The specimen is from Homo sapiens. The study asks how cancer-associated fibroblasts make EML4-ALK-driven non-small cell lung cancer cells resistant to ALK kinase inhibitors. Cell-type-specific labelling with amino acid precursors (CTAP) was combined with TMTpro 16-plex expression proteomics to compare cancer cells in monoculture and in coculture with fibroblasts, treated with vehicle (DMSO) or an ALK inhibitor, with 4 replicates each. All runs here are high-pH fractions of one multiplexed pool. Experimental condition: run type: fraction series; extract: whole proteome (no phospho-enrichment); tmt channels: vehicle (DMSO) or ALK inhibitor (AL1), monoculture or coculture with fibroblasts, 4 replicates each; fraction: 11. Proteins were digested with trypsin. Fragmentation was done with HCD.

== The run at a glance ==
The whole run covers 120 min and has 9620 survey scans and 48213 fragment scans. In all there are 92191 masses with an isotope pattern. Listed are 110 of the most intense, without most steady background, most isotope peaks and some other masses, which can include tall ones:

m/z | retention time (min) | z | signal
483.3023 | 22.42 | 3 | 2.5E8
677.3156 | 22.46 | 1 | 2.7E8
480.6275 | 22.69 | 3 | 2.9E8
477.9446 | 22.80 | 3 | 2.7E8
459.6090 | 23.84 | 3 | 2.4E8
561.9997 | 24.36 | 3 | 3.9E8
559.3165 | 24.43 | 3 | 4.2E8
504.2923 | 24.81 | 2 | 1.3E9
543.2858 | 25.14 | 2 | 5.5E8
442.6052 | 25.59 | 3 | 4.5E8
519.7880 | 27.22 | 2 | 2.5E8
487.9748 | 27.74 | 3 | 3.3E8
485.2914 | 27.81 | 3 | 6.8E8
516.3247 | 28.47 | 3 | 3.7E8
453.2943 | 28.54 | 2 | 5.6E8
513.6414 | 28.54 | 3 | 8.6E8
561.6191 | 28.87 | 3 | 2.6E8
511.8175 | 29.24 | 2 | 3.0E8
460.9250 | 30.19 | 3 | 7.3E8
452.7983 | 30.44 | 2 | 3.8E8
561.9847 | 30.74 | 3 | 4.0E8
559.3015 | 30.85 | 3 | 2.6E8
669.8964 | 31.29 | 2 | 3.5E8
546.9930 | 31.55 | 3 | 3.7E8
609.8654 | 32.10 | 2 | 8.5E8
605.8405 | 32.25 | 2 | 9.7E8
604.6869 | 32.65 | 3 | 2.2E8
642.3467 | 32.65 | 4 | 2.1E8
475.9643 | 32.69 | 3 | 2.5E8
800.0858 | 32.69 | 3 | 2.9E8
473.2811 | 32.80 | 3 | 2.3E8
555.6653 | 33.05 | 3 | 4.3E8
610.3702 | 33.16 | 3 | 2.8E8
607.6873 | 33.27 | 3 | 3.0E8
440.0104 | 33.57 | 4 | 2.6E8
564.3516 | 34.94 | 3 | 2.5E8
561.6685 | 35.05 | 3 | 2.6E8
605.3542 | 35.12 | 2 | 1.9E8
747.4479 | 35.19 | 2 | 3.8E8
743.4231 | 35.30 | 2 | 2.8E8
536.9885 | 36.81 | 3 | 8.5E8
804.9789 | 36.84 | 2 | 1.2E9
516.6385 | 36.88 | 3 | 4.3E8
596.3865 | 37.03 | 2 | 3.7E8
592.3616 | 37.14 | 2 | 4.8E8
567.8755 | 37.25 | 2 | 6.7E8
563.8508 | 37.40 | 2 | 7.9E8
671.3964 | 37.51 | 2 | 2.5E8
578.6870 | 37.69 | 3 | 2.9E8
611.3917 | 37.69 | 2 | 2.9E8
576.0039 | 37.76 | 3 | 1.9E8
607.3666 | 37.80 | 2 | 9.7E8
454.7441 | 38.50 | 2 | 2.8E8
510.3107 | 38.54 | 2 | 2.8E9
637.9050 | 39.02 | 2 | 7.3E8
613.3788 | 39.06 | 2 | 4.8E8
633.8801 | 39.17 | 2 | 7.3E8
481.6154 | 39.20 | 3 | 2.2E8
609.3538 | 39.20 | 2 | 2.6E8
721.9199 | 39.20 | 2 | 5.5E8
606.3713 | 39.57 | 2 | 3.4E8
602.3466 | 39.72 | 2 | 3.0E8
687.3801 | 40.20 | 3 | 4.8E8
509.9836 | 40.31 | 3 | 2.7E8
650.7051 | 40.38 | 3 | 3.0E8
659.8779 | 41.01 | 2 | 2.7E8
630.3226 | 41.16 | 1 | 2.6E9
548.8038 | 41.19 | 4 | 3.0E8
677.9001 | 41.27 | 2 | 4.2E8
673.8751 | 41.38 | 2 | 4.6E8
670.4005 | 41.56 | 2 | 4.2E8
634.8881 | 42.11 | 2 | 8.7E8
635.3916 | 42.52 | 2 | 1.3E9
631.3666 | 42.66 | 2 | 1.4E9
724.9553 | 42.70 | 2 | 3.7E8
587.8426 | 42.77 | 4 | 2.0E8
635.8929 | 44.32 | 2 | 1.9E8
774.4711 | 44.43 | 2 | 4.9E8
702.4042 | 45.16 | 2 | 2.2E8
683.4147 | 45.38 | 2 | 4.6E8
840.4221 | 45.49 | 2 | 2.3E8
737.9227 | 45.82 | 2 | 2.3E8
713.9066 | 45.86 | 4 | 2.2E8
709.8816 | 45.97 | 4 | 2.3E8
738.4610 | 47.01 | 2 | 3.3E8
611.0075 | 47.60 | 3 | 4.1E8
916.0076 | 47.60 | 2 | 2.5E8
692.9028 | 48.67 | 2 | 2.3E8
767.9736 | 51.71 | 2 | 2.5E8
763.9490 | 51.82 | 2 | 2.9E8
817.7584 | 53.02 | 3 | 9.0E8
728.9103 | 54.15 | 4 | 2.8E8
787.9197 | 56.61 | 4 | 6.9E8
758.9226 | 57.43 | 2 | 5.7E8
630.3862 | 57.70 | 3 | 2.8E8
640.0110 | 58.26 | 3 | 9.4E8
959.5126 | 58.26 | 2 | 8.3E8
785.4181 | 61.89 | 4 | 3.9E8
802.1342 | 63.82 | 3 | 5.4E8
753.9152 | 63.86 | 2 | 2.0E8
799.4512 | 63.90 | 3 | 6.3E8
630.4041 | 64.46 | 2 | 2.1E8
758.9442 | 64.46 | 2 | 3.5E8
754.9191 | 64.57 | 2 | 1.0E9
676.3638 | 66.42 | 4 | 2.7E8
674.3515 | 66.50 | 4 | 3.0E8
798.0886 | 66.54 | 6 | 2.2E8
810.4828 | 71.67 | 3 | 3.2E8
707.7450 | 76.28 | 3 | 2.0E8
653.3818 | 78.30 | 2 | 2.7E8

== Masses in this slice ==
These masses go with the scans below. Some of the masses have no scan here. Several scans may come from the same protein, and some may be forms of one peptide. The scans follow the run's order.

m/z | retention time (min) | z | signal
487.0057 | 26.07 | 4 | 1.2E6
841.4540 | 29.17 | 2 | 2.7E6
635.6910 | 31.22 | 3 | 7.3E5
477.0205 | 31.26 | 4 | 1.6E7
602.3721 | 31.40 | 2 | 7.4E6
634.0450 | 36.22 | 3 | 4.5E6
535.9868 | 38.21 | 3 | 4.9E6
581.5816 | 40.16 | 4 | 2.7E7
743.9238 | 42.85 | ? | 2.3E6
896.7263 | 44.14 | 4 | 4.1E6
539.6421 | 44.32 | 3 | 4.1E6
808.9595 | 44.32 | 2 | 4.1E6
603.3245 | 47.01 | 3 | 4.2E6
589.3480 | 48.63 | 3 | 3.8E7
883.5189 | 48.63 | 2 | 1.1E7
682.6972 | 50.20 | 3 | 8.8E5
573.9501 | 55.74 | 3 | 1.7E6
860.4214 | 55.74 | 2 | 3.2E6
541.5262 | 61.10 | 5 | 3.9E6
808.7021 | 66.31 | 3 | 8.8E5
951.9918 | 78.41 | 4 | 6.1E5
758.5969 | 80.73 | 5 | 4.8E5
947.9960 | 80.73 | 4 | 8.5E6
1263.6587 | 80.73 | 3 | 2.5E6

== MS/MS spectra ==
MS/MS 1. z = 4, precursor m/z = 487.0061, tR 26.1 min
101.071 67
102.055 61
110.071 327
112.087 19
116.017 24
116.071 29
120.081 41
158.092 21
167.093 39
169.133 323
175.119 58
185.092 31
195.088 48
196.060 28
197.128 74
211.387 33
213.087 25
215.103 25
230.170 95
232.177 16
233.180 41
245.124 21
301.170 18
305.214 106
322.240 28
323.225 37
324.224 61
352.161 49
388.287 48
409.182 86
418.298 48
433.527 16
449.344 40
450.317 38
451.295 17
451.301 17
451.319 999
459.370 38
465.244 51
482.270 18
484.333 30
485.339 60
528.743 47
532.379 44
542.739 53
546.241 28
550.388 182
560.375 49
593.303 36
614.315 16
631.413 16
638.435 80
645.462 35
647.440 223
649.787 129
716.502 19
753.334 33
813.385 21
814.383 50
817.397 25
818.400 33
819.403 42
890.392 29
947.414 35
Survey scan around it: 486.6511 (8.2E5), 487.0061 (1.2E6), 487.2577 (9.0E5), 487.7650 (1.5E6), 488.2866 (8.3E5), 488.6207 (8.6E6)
Putative peptide: [TMTpro]-C[Carbamidomethyl]QC[Carbamidomethyl]HGHVDPVK[TMTpro], almost certain
Source protein: Multiple epidermal growth factor-like domains protein 9 (MEGF9, Q9H1U4)
Annotation: [(451.319, "y1"), (550.388, "y2"), (647.440, "y3"), (324.224, "y3^2"), (465.244, "b1"), (593.303, "b2"), (753.334, "b3"), (890.392, "b4"), (947.414, "b5"), (542.739, "b6^2"), (649.787, "b8^2"), (433.527, "b8^3"), (532.379, "y2-18"), (167.093, "HG-28 internal"), (169.133, "PV-28 internal"), (185.092, "DP-28 internal"), (195.088, "HG internal"), (197.128, "PV internal"), (213.087, "DP internal"), (215.103, "VD internal"), (352.161, "HVD internal"), (409.182, "GHVD internal"), (101.071, "imm(Q)"), (110.071, "imm(H)"), (305.214, "whole tag")]

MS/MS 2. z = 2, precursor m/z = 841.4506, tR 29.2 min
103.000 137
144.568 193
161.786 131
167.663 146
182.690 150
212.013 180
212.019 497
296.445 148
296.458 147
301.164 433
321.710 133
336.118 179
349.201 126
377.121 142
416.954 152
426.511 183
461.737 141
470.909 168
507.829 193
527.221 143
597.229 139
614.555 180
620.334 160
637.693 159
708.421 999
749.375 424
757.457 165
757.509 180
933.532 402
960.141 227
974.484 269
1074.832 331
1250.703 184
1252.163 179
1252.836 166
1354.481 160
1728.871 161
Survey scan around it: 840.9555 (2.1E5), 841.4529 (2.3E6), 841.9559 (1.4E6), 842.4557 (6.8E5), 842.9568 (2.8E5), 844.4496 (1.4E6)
Putative peptide: [TMTpro]-GNSGEPGAP[Oxidation]GSK[TMTpro], about even
Source protein: Collagen alpha-1(I) chain (COL1A1, P02452), if the peptide is right
Annotation: [(708.421, "y4"), (933.532, "y7"), (620.334, "b4"), (749.375, "b5"), (974.484, "b8")]

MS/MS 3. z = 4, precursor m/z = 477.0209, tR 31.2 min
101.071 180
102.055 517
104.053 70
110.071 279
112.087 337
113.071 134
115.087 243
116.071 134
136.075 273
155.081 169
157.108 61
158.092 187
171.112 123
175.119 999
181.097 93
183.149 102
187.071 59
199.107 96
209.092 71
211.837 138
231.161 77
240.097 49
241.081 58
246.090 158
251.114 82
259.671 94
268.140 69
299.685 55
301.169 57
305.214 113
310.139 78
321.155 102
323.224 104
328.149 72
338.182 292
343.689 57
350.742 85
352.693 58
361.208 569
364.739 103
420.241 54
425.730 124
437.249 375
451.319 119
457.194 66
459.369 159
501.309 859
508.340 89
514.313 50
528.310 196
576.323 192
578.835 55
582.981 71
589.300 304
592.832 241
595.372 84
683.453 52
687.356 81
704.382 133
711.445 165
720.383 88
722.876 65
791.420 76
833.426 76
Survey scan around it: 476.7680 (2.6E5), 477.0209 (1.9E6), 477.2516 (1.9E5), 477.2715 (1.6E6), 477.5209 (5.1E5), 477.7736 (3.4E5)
Putative peptide: [TMTpro]-RGPLPTEEQRVYR, almost certain
Source protein: Plectin (PLEC, Q15149)
Annotation: [(175.119, "y1"), (338.182, "y2"), (437.249, "y3"), (361.208, "y5^2"), (425.730, "y6^2"), (589.300, "y9^2"), (722.876, "y12^2"), (231.161, "b1^2"), (259.671, "b2^2"), (364.739, "b4^2"), (528.310, "b7^2"), (592.832, "b8^2"), (157.108, "y1-18"), (158.092, "y1-17"), (321.155, "y2-17"), (576.323, "y4-17"), (704.382, "y5-17"), (352.693, "y5-17^2"), (833.426, "y6-17"), (501.309, "b2-17"), (299.685, "b3-17^2"), (711.445, "b4-17"), (155.081, "GP internal"), (171.112, "PT-28 internal"), (181.097, "PT-18 internal"), (199.107, "PT internal"), (310.139, "PTE-18 internal"), (328.149, "PTE internal"), (457.194, "PTEE internal"), (101.071, "imm(Q)"), (102.055, "imm(E)"), (112.087, "imm(R-17)"), (136.075, "imm(Y)"), (305.214, "whole tag")]

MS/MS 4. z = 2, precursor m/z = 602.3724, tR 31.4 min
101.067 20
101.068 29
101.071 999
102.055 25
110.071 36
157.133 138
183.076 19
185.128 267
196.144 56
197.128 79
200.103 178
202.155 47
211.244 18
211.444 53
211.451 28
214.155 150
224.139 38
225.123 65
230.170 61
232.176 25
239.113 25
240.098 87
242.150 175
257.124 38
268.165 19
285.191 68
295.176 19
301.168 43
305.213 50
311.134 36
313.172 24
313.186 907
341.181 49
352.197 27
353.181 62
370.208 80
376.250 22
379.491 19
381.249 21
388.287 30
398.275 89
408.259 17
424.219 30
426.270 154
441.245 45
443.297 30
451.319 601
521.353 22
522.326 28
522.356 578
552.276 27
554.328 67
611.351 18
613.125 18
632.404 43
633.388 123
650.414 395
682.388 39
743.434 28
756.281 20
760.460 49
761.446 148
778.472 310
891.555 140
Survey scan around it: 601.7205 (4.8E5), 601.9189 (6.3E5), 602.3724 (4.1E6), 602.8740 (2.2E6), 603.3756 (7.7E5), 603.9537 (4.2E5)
Putative peptide: LAQIQQAK[TMTpro], almost certain
Source protein: Double-stranded RNA-binding protein Staufen homolog 1 (STAU1, O95793) (or a close relative)
Annotation: [(451.319, "y1"), (522.356, "y2"), (650.414, "y3"), (778.472, "y4"), (891.555, "y5"), (185.128, "b2"), (313.186, "b3"), (426.270, "b4"), (554.328, "b5"), (682.388, "b6"), (632.404, "y3-18"), (633.388, "y3-17"), (760.460, "y4-18"), (761.446, "y4-17"), (295.176, "b3-18"), (408.259, "b4-18"), (157.133, "a2"), (285.191, "a3"), (398.275, "a4"), (200.103, "AQ internal"), (214.155, "QI-28 internal"), (242.150, "QI internal"), (257.124, "QQ internal"), (370.208, "QIQ internal"), (441.245, "AQIQ internal"), (101.071, "imm(Q)"), (305.213, "whole tag")]

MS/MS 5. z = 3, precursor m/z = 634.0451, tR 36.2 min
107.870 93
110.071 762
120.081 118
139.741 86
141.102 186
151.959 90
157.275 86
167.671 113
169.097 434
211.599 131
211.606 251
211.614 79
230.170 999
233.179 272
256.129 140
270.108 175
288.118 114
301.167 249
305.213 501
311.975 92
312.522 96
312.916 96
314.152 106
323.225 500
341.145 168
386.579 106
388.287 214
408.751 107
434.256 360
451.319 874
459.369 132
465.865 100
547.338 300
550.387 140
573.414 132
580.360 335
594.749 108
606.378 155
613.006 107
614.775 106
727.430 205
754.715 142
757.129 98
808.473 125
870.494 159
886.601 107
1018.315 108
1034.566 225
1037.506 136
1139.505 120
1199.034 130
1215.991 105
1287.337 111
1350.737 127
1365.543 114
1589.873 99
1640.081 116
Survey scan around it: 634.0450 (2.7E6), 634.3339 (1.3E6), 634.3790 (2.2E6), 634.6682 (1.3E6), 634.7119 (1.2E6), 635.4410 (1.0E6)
Putative peptide: [TMTpro]-EK[TMTpro]PEEEVK[TMTpro], almost certain
Source protein: Spliceosome-associated protein CWC27 homolog (CWC27, Q6UX04)
Annotation: [(451.319, "y1"), (550.387, "y2"), (808.473, "y4"), (1034.566, "y6"), (434.256, "b1"), (1350.737, "b6"), (305.213, "whole tag")]

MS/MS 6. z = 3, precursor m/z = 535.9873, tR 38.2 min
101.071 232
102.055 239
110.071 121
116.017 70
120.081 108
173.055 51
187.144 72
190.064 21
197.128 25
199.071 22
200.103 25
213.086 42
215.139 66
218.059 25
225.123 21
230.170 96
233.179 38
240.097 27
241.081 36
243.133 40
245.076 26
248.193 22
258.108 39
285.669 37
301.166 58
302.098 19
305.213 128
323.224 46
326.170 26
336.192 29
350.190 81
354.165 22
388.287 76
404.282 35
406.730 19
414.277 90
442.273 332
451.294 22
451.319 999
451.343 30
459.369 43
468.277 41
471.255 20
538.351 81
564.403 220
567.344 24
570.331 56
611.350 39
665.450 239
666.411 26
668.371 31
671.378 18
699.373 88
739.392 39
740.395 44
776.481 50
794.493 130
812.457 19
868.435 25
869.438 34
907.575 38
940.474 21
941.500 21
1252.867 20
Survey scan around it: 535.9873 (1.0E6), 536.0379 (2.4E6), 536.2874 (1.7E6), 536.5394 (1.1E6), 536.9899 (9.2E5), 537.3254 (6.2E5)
Putative peptide: [TMTpro]-HQELETLK[TMTpro], almost certain
Source protein: Vacuolar protein sorting-associated protein 16 homolog (VPS16, Q9H269)
Annotation: [(451.319, "y1"), (564.403, "y2"), (665.450, "y3"), (794.493, "y4"), (907.575, "y5"), (442.273, "b1"), (570.331, "b2"), (285.669, "b2^2"), (699.373, "b3"), (350.190, "b3^2"), (812.457, "b4"), (406.730, "b4^2"), (941.500, "b5"), (471.255, "b5^2"), (776.481, "y4-18"), (414.277, "a1"), (671.378, "a3"), (187.144, "TL-28 internal"), (197.128, "TL-18 internal"), (215.139, "TL internal"), (225.123, "EL-18 internal"), (240.097, "QE-18 internal"), (243.133, "EL internal"), (258.108, "QE internal"), (101.071, "imm(Q)"), (102.055, "imm(E)"), (110.071, "imm(H)"), (305.213, "whole tag")]

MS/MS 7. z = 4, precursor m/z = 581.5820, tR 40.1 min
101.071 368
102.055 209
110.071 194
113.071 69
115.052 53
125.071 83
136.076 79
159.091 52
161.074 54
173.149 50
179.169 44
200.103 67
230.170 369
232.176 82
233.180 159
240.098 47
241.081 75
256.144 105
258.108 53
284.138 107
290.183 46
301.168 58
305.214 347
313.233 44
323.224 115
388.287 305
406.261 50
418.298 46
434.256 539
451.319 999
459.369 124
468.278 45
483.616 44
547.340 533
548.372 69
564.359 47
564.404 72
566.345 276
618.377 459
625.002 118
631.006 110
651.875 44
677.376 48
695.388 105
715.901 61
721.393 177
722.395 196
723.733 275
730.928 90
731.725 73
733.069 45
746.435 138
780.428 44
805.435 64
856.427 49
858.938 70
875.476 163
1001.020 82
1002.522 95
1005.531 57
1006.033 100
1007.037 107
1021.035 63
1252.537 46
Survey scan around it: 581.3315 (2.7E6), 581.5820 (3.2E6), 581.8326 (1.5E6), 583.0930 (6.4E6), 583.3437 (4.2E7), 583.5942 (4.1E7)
Putative peptide: [TMTpro]-ELAQEQARRLQEDK[TMTpro] as its M+1 isotope, almost certain
Source protein: Plectin (PLEC, Q15149)
Annotation: [(451.319, "y1"), (566.345, "y2"), (695.388, "y3"), (434.256, "b1"), (547.340, "b2"), (618.377, "b3"), (746.435, "b4"), (875.476, "b5"), (677.376, "y3-18"), (805.435, "y4-18"), (651.875, "y8-17^2"), (715.901, "y9-17^2"), (780.428, "y10-17^2"), (406.261, "a1"), (101.071, "imm(Q)"), (102.055, "imm(E)"), (305.214, "whole tag")]

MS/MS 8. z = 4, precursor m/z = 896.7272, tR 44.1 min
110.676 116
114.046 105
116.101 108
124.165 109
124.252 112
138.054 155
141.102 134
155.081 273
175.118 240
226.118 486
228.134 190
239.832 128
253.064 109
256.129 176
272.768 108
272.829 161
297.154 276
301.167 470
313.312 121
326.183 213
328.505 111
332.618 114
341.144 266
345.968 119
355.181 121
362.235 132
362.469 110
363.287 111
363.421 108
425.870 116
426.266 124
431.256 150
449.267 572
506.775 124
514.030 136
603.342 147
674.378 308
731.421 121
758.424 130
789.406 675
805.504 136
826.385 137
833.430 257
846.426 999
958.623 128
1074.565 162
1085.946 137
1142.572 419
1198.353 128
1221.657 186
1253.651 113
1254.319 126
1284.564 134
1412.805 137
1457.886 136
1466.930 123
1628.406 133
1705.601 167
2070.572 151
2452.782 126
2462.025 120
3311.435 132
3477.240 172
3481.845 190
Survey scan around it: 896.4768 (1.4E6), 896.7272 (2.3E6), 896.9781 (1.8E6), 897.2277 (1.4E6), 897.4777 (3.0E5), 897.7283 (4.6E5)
Putative peptide: [TMTpro]-GSPGADGPAGAPGTPGPQGIAGQRGVVGLPGQRGER as its M+1 isotope, about even
Source protein: Collagen alpha-1(I) chain (COL1A1, P02452), if the peptide is right
Annotation: [(175.118, "y1"), (362.235, "b1"), (449.267, "b2"), (603.342, "b4"), (674.378, "b5"), (789.406, "b6"), (846.426, "b7"), (1142.572, "b11"), (431.256, "b2-18"), (226.118, "PGA internal"), (256.129, "PGT internal"), (297.154, "PAGA internal"), (341.144, "PGAD internal")]

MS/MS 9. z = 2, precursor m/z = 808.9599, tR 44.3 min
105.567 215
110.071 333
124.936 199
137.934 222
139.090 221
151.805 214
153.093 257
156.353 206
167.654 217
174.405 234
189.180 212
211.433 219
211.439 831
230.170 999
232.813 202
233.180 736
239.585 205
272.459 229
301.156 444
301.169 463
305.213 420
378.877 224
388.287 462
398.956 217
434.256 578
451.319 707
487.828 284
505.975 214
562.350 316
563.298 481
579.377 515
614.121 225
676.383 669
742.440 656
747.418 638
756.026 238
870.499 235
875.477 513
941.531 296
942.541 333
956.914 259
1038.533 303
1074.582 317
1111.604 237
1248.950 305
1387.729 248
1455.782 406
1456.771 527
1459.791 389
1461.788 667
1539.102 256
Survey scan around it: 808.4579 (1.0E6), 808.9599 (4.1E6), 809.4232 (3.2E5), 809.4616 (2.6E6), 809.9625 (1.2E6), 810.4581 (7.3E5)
Putative peptide: [TMTpro]-EELAQYQK[TMTpro], almost certain
Source protein: Structural maintenance of chromosomes protein 3 (SMC3, Q9UQE7)
Annotation: [(451.319, "y1"), (579.377, "y2"), (742.440, "y3"), (870.499, "y4"), (941.531, "y5"), (434.256, "b1"), (563.298, "b2"), (676.383, "b3"), (747.418, "b4"), (875.477, "b5"), (1038.533, "b6"), (562.350, "y2-17"), (305.213, "whole tag"), (942.541, "y5 13C")]

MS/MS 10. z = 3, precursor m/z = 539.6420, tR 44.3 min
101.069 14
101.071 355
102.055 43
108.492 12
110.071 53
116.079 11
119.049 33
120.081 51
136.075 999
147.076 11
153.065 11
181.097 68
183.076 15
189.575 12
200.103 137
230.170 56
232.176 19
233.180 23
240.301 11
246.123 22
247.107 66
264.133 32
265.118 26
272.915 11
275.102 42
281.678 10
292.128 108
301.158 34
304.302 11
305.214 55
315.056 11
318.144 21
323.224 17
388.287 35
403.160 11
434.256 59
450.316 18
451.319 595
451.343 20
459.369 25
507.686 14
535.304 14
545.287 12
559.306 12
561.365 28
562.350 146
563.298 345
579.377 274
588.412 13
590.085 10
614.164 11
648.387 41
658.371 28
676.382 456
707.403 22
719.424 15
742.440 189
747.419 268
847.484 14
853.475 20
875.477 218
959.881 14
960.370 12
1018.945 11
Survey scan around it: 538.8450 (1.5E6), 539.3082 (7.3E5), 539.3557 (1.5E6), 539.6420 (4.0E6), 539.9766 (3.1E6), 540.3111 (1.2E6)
The same neutral mass as scan 9, at another charge and at about the same time. Shared peaks include scan 9's b1, b2, b3, b4, b5, y1, y2 and y3.
Putative peptide: [TMTpro]-EELAQYQK[TMTpro], almost certain
Source protein: Structural maintenance of chromosomes protein 3 (SMC3, Q9UQE7)
Annotation: [(451.319, "y1"), (579.377, "y2"), (742.440, "y3"), (434.256, "b1"), (563.298, "b2"), (676.382, "b3"), (747.419, "b4"), (875.477, "b5"), (561.365, "y2-18"), (562.350, "y2-17"), (281.678, "y2-17^2"), (853.475, "y4-17"), (545.287, "b2-18"), (658.371, "b3-18"), (535.304, "a2"), (648.387, "a3"), (719.424, "a4"), (847.484, "a5"), (200.103, "AQ internal"), (264.133, "QY-28 internal"), (292.128, "QY internal"), (101.071, "imm(Q)"), (102.055, "imm(E)"), (136.075, "imm(Y)"), (305.214, "whole tag")]

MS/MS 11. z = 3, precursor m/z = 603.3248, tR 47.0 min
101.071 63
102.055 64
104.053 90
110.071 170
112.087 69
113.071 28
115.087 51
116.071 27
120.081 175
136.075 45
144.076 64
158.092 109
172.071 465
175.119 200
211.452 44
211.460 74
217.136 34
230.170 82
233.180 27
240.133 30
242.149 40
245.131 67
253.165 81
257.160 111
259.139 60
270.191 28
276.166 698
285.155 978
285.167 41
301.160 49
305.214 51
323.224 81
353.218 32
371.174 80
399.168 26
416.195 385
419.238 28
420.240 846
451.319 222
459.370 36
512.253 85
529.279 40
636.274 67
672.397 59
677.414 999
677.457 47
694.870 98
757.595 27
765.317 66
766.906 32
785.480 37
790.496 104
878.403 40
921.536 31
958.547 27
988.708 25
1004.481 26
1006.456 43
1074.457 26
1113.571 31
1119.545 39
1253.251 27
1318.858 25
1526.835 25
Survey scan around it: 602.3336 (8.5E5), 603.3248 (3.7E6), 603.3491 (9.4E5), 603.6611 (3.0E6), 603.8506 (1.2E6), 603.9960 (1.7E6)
Putative peptide: [TMTpro]-DIRLQLEAC[Carbamidomethyl]ETR, almost certain
Source protein: Plectin (PLEC, Q15149)
Annotation: [(175.119, "y1"), (276.166, "y2"), (636.274, "y5"), (765.317, "y6"), (878.403, "y7"), (1006.456, "y8"), (1119.545, "y9"), (694.870, "y11^2"), (420.240, "b1"), (766.906, "b10^2"), (158.092, "y1-17"), (259.139, "y2-17"), (672.397, "b3-17"), (785.480, "b4-17"), (101.071, "imm(Q)"), (102.055, "imm(E)"), (112.087, "imm(R-17)"), (305.214, "whole tag")]

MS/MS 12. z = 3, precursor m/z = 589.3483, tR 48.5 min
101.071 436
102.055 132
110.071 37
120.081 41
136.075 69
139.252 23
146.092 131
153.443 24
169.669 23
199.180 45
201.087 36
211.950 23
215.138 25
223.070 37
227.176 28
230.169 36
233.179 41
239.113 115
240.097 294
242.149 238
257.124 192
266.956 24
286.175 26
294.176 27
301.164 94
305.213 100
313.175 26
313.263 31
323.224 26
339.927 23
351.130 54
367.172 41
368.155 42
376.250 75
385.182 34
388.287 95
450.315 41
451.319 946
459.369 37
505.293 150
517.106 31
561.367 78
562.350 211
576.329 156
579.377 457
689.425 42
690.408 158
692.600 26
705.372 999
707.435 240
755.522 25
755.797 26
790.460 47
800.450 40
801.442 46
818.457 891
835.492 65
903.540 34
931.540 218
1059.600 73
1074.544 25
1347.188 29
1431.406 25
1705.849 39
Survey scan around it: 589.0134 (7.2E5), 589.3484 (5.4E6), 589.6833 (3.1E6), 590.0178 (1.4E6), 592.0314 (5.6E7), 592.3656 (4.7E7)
Putative peptide: [TMTpro]-AEAELLQQQK[TMTpro], almost certain
Source protein: Plectin (PLEC, Q15149)
Annotation: [(451.319, "y1"), (579.377, "y2"), (707.435, "y3"), (835.492, "y4"), (376.250, "b1"), (505.293, "b2"), (576.329, "b3"), (705.372, "b4"), (818.457, "b5"), (931.540, "b6"), (1059.600, "b7"), (561.367, "y2-18"), (562.350, "y2-17"), (689.425, "y3-18"), (690.408, "y3-17"), (800.450, "b5-18"), (790.460, "a5"), (903.540, "a6"), (199.180, "LL-28 internal"), (201.087, "EA internal"), (227.176, "LL internal"), (242.149, "LQ internal"), (257.124, "QQ internal"), (385.182, "QQQ internal"), (101.071, "imm(Q)"), (102.055, "imm(E)"), (305.213, "whole tag")]

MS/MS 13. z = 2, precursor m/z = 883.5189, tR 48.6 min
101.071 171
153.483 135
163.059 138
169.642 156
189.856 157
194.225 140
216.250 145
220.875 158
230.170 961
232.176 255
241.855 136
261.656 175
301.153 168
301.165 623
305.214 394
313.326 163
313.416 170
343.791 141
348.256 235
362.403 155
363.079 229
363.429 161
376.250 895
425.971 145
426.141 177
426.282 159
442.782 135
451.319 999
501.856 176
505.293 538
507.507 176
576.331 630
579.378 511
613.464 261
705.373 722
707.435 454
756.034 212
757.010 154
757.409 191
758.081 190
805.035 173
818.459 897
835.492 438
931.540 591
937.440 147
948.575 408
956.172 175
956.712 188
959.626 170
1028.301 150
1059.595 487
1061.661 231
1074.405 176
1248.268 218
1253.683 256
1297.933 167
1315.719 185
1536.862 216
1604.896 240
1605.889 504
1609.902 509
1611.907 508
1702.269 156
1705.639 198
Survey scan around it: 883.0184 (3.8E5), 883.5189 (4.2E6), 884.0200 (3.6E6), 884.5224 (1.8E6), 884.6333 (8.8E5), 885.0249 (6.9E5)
The same neutral mass as scan 12, in a different charge state and at about the same time. Recurring here: scan 12's b4, b5, b6, b7, y1, y2, y3 and y4.
Putative peptide: [TMTpro]-AEAELLQQQK[TMTpro], almost certain
Source protein: Plectin (PLEC, Q15149)
Annotation: [(451.319, "y1"), (579.378, "y2"), (707.435, "y3"), (835.492, "y4"), (948.575, "y5"), (1061.661, "y6"), (376.250, "b1"), (505.293, "b2"), (576.331, "b3"), (705.373, "b4"), (818.459, "b5"), (931.540, "b6"), (1059.595, "b7"), (1315.719, "b9"), (348.256, "a1"), (101.071, "imm(Q)"), (305.214, "whole tag")]

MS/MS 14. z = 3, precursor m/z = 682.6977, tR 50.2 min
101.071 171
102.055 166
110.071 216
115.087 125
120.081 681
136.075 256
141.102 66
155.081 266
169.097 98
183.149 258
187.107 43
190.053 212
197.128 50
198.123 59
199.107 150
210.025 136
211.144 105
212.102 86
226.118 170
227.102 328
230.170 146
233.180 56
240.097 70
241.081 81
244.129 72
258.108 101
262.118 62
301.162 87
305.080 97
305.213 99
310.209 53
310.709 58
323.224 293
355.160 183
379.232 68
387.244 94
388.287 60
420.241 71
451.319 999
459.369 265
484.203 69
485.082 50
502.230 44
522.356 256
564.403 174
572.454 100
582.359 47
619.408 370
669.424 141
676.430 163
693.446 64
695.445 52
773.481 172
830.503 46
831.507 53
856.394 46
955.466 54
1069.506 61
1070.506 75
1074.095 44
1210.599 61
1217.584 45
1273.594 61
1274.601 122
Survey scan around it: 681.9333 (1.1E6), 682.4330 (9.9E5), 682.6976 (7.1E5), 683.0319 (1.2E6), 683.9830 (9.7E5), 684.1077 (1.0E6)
Putative peptide: [Acetyl]-M[Oxidation]DAPRQVVNFGPGPAK[TMTpro], almost certain
Source protein: Phosphoserine aminotransferase (PSAT1, Q9Y617)
Annotation: [(451.319, "y1"), (522.356, "y2"), (619.408, "y3"), (310.209, "y3^2"), (676.430, "y4"), (773.481, "y5"), (387.244, "y5^2"), (830.503, "y6"), (190.053, "b1"), (305.080, "b2"), (856.394, "b7"), (955.466, "b8"), (1069.506, "b9"), (1273.594, "b11"), (241.081, "b2-64"), (212.102, "GPG internal"), (226.118, "GPA internal"), (101.071, "imm(Q)"), (120.081, "imm(F)"), (305.213, "whole tag"), (1070.506, "b9 13C")]

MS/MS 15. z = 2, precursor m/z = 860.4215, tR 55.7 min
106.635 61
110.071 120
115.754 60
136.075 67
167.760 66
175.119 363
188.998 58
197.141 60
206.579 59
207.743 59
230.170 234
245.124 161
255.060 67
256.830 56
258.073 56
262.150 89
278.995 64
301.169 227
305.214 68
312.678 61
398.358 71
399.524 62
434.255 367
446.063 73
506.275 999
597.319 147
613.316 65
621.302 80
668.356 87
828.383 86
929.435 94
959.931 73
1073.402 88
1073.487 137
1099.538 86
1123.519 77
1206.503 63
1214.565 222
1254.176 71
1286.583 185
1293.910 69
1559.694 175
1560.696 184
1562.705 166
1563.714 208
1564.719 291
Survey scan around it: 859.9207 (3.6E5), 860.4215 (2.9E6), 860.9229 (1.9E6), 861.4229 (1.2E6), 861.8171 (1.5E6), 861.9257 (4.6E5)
Putative peptide: [TMTpro]-EYAC[Carbamidomethyl]TAVDMISR, almost certain
Source protein: Glycerol-3-phosphate dehydrogenase, mitochondrial (GPD2, P43304)
Annotation: [(175.119, "y1"), (262.150, "y2"), (506.275, "y4"), (621.302, "y5"), (1123.519, "y10"), (1286.583, "y11"), (434.255, "b1"), (597.319, "b2"), (668.356, "b3"), (828.383, "b4"), (929.435, "b5"), (1099.538, "b7"), (1214.565, "b8"), (245.124, "y2-17"), (136.075, "imm(Y)"), (305.214, "whole tag")]

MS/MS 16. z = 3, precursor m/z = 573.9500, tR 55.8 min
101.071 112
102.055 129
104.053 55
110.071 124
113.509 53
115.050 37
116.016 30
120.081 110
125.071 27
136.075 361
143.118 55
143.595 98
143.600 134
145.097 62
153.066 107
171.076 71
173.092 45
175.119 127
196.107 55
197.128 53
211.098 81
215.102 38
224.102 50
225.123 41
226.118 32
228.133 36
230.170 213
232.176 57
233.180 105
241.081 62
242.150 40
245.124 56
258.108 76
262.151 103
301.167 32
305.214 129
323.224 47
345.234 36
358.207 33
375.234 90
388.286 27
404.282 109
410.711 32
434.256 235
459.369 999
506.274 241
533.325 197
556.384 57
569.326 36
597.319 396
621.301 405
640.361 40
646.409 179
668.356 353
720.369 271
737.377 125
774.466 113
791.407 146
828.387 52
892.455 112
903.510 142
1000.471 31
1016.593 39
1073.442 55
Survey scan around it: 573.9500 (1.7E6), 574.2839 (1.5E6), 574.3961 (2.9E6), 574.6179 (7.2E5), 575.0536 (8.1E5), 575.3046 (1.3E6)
Same neutral mass as scan 15, in a different charge state and at about the same time. The peaks in common include scan 15's b1, b2, b3, b4, y1, y2, y4 and y5.
Putative peptide: [TMTpro]-EYAC[Carbamidomethyl]TAVDMISR, almost certain
Source protein: Glycerol-3-phosphate dehydrogenase, mitochondrial (GPD2, P43304)
Annotation: [(175.119, "y1"), (262.151, "y2"), (375.234, "y3"), (506.274, "y4"), (621.301, "y5"), (720.369, "y6"), (791.407, "y7"), (892.455, "y8"), (434.256, "b1"), (597.319, "b2"), (668.356, "b3"), (828.387, "b4"), (1000.471, "b6"), (245.124, "y2-17"), (358.207, "y3-17"), (569.326, "a2"), (640.361, "a3"), (145.097, "TA-28 internal"), (173.092, "TA internal"), (215.102, "VD internal"), (102.055, "imm(E)"), (104.053, "imm(M)"), (136.075, "imm(Y)"), (305.214, "whole tag")]

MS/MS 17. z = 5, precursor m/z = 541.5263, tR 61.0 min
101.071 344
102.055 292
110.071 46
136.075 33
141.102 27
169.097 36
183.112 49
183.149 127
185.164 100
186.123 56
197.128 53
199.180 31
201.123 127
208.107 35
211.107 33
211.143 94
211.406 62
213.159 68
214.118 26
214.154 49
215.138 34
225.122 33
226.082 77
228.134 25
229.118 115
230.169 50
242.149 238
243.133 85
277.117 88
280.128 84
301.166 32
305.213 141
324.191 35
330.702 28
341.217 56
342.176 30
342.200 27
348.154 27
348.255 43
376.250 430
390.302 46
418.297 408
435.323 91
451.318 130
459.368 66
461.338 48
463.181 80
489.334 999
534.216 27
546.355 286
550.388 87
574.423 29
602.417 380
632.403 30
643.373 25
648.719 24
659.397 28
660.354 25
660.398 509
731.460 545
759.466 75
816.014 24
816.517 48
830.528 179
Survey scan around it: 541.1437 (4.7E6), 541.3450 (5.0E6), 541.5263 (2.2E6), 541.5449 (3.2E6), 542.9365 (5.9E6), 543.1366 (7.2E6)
Putative peptide: [TMTpro]-LQNVQIALDYLRHRQVK[TMTpro] as its M+1 isotope, more likely than not
Source protein: Plectin (PLEC, Q15149), if the peptide is right
Annotation: [(451.318, "y1"), (550.388, "y2"), (648.719, "y13^3"), (418.297, "b1"), (546.355, "b2"), (660.398, "b3"), (759.466, "b4"), (643.373, "b3-17"), (390.302, "a1"), (632.403, "a3"), (341.217, "VQI internal"), (342.176, "QNV internal"), (101.071, "imm(Q)"), (110.071, "imm(H)"), (136.075, "imm(Y)"), (305.213, "whole tag")]

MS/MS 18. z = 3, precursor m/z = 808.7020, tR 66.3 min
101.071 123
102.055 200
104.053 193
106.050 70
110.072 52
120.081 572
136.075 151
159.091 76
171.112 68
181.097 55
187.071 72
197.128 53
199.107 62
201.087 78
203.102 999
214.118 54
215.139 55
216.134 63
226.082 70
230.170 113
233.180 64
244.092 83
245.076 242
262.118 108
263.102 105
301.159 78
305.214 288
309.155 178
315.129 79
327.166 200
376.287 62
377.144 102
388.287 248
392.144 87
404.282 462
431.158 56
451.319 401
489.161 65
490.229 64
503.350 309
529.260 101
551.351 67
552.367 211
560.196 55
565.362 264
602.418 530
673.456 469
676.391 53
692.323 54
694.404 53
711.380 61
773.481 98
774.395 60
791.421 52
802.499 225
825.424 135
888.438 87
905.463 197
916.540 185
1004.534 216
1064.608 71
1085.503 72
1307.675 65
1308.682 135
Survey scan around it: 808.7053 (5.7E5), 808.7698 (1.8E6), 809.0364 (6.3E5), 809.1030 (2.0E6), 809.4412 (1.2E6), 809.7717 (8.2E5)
Putative peptide: [TMTpro]-VFC[Carbamidomethyl]NMETGETC[Carbamidomethyl]VYPTQPS, almost certain
Source protein: Collagen alpha-1(I) chain (COL1A1, P02452)
Annotation: [(106.050, "y1"), (203.102, "y2"), (529.260, "y5"), (692.323, "y6"), (404.282, "b1"), (551.351, "b2"), (711.380, "b3"), (825.424, "b4"), (1085.503, "b6"), (376.287, "a1"), (309.155, "PTQ-18 internal"), (327.166, "PTQ internal"), (490.229, "YPTQ internal"), (101.071, "imm(Q)"), (102.055, "imm(E)"), (104.053, "imm(M)"), (120.081, "imm(F)"), (136.075, "imm(Y)"), (305.214, "whole tag")]

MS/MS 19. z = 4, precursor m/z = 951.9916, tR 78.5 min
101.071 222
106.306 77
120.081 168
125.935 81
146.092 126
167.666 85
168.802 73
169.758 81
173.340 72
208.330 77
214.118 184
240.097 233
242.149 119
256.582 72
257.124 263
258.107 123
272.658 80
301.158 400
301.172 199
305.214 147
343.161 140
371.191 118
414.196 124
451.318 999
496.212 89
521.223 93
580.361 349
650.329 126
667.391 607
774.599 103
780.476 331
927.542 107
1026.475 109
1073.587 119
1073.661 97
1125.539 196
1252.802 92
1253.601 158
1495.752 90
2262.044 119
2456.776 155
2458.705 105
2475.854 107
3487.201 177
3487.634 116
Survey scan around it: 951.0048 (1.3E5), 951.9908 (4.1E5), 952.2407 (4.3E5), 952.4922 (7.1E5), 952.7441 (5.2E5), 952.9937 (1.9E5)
Putative peptide: [TMTpro]-SEEM[Oxidation]QTVQQEQLLQETQALQQSFLSEK[TMTpro], highly likely
Source protein: Plectin (PLEC, Q15149)
Annotation: [(451.318, "y1"), (580.361, "y2"), (667.391, "y3"), (780.476, "y4"), (927.542, "y5"), (650.329, "b3"), (1026.475, "b6"), (1125.539, "b7"), (1253.601, "b8"), (240.097, "QE-18 internal"), (242.149, "QL internal"), (257.124, "QQ internal"), (258.107, "QE internal"), (371.191, "EQL internal"), (101.071, "imm(Q)"), (120.081, "imm(F)"), (305.214, "whole tag")]

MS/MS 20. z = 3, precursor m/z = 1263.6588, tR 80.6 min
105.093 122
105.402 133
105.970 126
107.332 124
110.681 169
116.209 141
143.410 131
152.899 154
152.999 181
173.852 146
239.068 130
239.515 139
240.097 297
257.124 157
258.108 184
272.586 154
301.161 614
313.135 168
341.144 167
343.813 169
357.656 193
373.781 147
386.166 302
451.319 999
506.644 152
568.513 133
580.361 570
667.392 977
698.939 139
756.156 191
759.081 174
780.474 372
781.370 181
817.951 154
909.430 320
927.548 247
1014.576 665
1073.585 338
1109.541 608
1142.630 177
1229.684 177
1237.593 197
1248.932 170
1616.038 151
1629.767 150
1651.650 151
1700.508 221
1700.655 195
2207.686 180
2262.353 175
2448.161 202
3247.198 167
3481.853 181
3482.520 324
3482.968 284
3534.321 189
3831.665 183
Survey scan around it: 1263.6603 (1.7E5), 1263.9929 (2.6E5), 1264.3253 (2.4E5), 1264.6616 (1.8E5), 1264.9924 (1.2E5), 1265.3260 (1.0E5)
Compared with scan 19, this peptide measures about 15.98 Da lighter. Shared peaks include scan 19's y1, y2, y3, y4 and y5. Shifted by that mass: that scan's b7 to 1109.541, b8 to 1237.593.
Putative peptide: [TMTpro]-SEEMQTVQQEQLLQETQALQQSFLSEK[TMTpro], highly likely
Source protein: Plectin (PLEC, Q15149)
Annotation: [(451.319, "y1"), (580.361, "y2"), (667.392, "y3"), (780.474, "y4"), (927.548, "y5"), (1014.576, "y6"), (1142.630, "y7"), (781.370, "b4"), (909.430, "b5"), (1109.541, "b7"), (1237.593, "b8"), (386.166, "QQE internal")]

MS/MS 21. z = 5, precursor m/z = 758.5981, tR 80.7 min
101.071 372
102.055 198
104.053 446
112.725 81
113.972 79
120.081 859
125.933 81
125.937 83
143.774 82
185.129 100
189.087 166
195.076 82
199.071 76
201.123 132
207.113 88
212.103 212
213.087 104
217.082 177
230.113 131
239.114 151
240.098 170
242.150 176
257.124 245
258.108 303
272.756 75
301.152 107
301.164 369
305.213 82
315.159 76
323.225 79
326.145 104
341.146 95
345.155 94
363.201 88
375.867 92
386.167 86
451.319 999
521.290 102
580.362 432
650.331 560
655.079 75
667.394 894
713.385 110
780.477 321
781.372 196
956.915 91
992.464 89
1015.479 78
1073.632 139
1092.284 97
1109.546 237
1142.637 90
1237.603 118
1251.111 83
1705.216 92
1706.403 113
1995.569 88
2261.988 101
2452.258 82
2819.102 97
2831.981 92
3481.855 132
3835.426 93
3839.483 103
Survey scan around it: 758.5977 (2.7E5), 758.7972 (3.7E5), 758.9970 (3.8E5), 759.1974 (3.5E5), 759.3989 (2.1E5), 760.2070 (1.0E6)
Same neutral mass as scan 20, in a different charge state and at about the same time. Recurring here: that scan's b4, b7, b8, y1, y2, y3, y4 and y7.
Putative peptide: [TMTpro]-SEEMQTVQQEQLLQETQALQQSFLSEK[TMTpro], highly likely
Source protein: Plectin (PLEC, Q15149)
Annotation: [(451.319, "y1"), (580.362, "y2"), (667.394, "y3"), (780.477, "y4"), (1142.637, "y7"), (521.290, "b2"), (650.331, "b3"), (781.372, "b4"), (1109.546, "b7"), (1237.603, "b8"), (992.464, "b6-18"), (185.129, "AL internal"), (189.087, "SE-28 internal"), (199.071, "SE-18 internal"), (201.123, "TV internal"), (212.103, "QT-18 internal"), (217.082, "SE internal"), (230.113, "QT internal"), (240.098, "QE-18 internal"), (242.150, "QL internal"), (257.124, "QQ internal"), (258.108, "QE internal"), (301.152, "TQA internal"), (386.167, "QQE internal"), (101.071, "imm(Q)"), (102.055, "imm(E)"), (104.053, "imm(M)"), (120.081, "imm(F)"), (305.213, "whole tag")]

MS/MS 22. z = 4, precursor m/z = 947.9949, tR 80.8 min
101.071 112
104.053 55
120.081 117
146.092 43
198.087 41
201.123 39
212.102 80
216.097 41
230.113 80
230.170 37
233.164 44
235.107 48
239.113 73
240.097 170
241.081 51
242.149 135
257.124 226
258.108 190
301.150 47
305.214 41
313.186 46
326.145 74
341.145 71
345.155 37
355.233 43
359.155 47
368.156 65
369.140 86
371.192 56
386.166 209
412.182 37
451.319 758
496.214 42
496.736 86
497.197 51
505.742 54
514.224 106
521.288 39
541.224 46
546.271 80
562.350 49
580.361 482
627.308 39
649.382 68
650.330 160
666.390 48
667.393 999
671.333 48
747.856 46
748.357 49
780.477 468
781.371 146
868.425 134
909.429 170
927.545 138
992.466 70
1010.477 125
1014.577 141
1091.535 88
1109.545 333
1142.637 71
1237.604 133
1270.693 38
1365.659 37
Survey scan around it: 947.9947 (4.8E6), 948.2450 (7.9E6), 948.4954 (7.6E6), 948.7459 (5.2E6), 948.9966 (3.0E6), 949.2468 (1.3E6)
The same neutral mass as scan 21, in a different charge state and at about the same time. Recurring here: scan 21's b4, b7, b8, y1, y2, y3, y4 and y7.
Putative peptide: [TMTpro]-SEEMQTVQQEQLLQETQALQQSFLSEK[TMTpro], almost certain
Source protein: Plectin (PLEC, Q15149)
Annotation: [(451.319, "y1"), (580.361, "y2"), (667.393, "y3"), (780.477, "y4"), (927.545, "y5"), (1014.577, "y6"), (1142.637, "y7"), (1270.693, "y8"), (521.288, "b2"), (650.330, "b3"), (781.371, "b4"), (909.429, "b5"), (1010.477, "b6"), (1109.545, "b7"), (1237.604, "b8"), (1365.659, "b9"), (562.350, "y2-18"), (649.382, "y3-18"), (992.466, "b6-18"), (1091.535, "b7-18"), (198.087, "QS-18 internal"), (201.123, "TV internal"), (212.102, "QT-18 internal"), (216.097, "QS internal"), (230.113, "QT internal"), (235.107, "SF internal"), (240.097, "QE-18 internal"), (242.149, "QL internal"), (257.124, "QQ internal"), (258.108, "QE internal"), (301.150, "TQA internal"), (313.186, "QAL internal"), (341.145, "QET-18 internal"), (355.233, "QLL internal"), (359.155, "QET internal"), (368.156, "QQE-18 internal"), (371.192, "EQL internal"), (386.166, "QQE internal"), (514.224, "QQEQ internal"), (101.071, "imm(Q)"), (104.053, "imm(M)"), (120.081, "imm(F)"), (305.214, "whole tag")]

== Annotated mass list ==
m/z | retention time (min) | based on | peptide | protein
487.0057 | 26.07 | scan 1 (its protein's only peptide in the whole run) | [TMTpro]-C[Carbamidomethyl]QC[Carbamidomethyl]HGHVDPVK[TMTpro] | MEGF9 (rests on one peptide)
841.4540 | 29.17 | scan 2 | [TMTpro]-GNSGEPGAP[Oxidation]GSK[TMTpro] (only a guess) | COL1A1, if the peptide is right
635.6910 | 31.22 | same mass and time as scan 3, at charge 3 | [TMTpro]-RGPLPTEEQRVYR | PLEC
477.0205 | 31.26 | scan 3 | [TMTpro]-RGPLPTEEQRVYR | PLEC
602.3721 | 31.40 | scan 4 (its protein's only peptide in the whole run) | LAQIQQAK[TMTpro] | STAU1 (or a close relative) (rests on one peptide)
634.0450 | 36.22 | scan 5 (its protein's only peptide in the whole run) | [TMTpro]-EK[TMTpro]PEEEVK[TMTpro] | CWC27 (rests on one peptide)
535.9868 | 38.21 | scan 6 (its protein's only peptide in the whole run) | [TMTpro]-HQELETLK[TMTpro] | VPS16 (rests on one peptide)
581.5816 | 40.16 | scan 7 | [TMTpro]-ELAQEQARRLQEDK[TMTpro] as its M+1 isotope | PLEC
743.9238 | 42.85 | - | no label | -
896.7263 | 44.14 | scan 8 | [TMTpro]-GSPGADGPAGAPGTPGPQGIAGQRGVVGLPGQRGER as its M+1 isotope (uncertain) | COL1A1, if the peptide is right
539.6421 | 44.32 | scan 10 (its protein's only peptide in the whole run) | [TMTpro]-EELAQYQK[TMTpro] | SMC3 (rests on one peptide)
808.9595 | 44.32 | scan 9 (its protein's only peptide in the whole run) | [TMTpro]-EELAQYQK[TMTpro] | SMC3 (rests on one peptide)
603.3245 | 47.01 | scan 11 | [TMTpro]-DIRLQLEAC[Carbamidomethyl]ETR | PLEC
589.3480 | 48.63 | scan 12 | [TMTpro]-AEAELLQQQK[TMTpro] | PLEC
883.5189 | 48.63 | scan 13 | [TMTpro]-AEAELLQQQK[TMTpro] | PLEC
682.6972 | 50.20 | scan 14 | [Acetyl]-M[Oxidation]DAPRQVVNFGPGPAK[TMTpro] | PSAT1
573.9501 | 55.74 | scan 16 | [TMTpro]-EYAC[Carbamidomethyl]TAVDMISR | GPD2
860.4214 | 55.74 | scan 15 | [TMTpro]-EYAC[Carbamidomethyl]TAVDMISR | GPD2
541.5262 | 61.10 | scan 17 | [TMTpro]-LQNVQIALDYLRHRQVK[TMTpro] as its M+1 isotope (uncertain) | PLEC, if the peptide is right
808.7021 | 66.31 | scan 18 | [TMTpro]-VFC[Carbamidomethyl]NMETGETC[Carbamidomethyl]VYPTQPS | COL1A1
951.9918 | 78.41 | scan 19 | [TMTpro]-SEEM[Oxidation]QTVQQEQLLQETQALQQSFLSEK[TMTpro] | PLEC
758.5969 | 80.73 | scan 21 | [TMTpro]-SEEMQTVQQEQLLQETQALQQSFLSEK[TMTpro] | PLEC
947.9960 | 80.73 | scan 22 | [TMTpro]-SEEMQTVQQEQLLQETQALQQSFLSEK[TMTpro] | PLEC
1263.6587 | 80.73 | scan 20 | [TMTpro]-SEEMQTVQQEQLLQETQALQQSFLSEK[TMTpro] | PLEC

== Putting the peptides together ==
- Scans 3, 7, 11, 12, 13, 19, 20, 21 and 22: 5 peptides of Plectin (PLEC, Q15149). These scans cover residues 129-141, 1128-1139, 2464-2487 and 2610-2636 of its 4684 residues. Scan 17 may belong here too.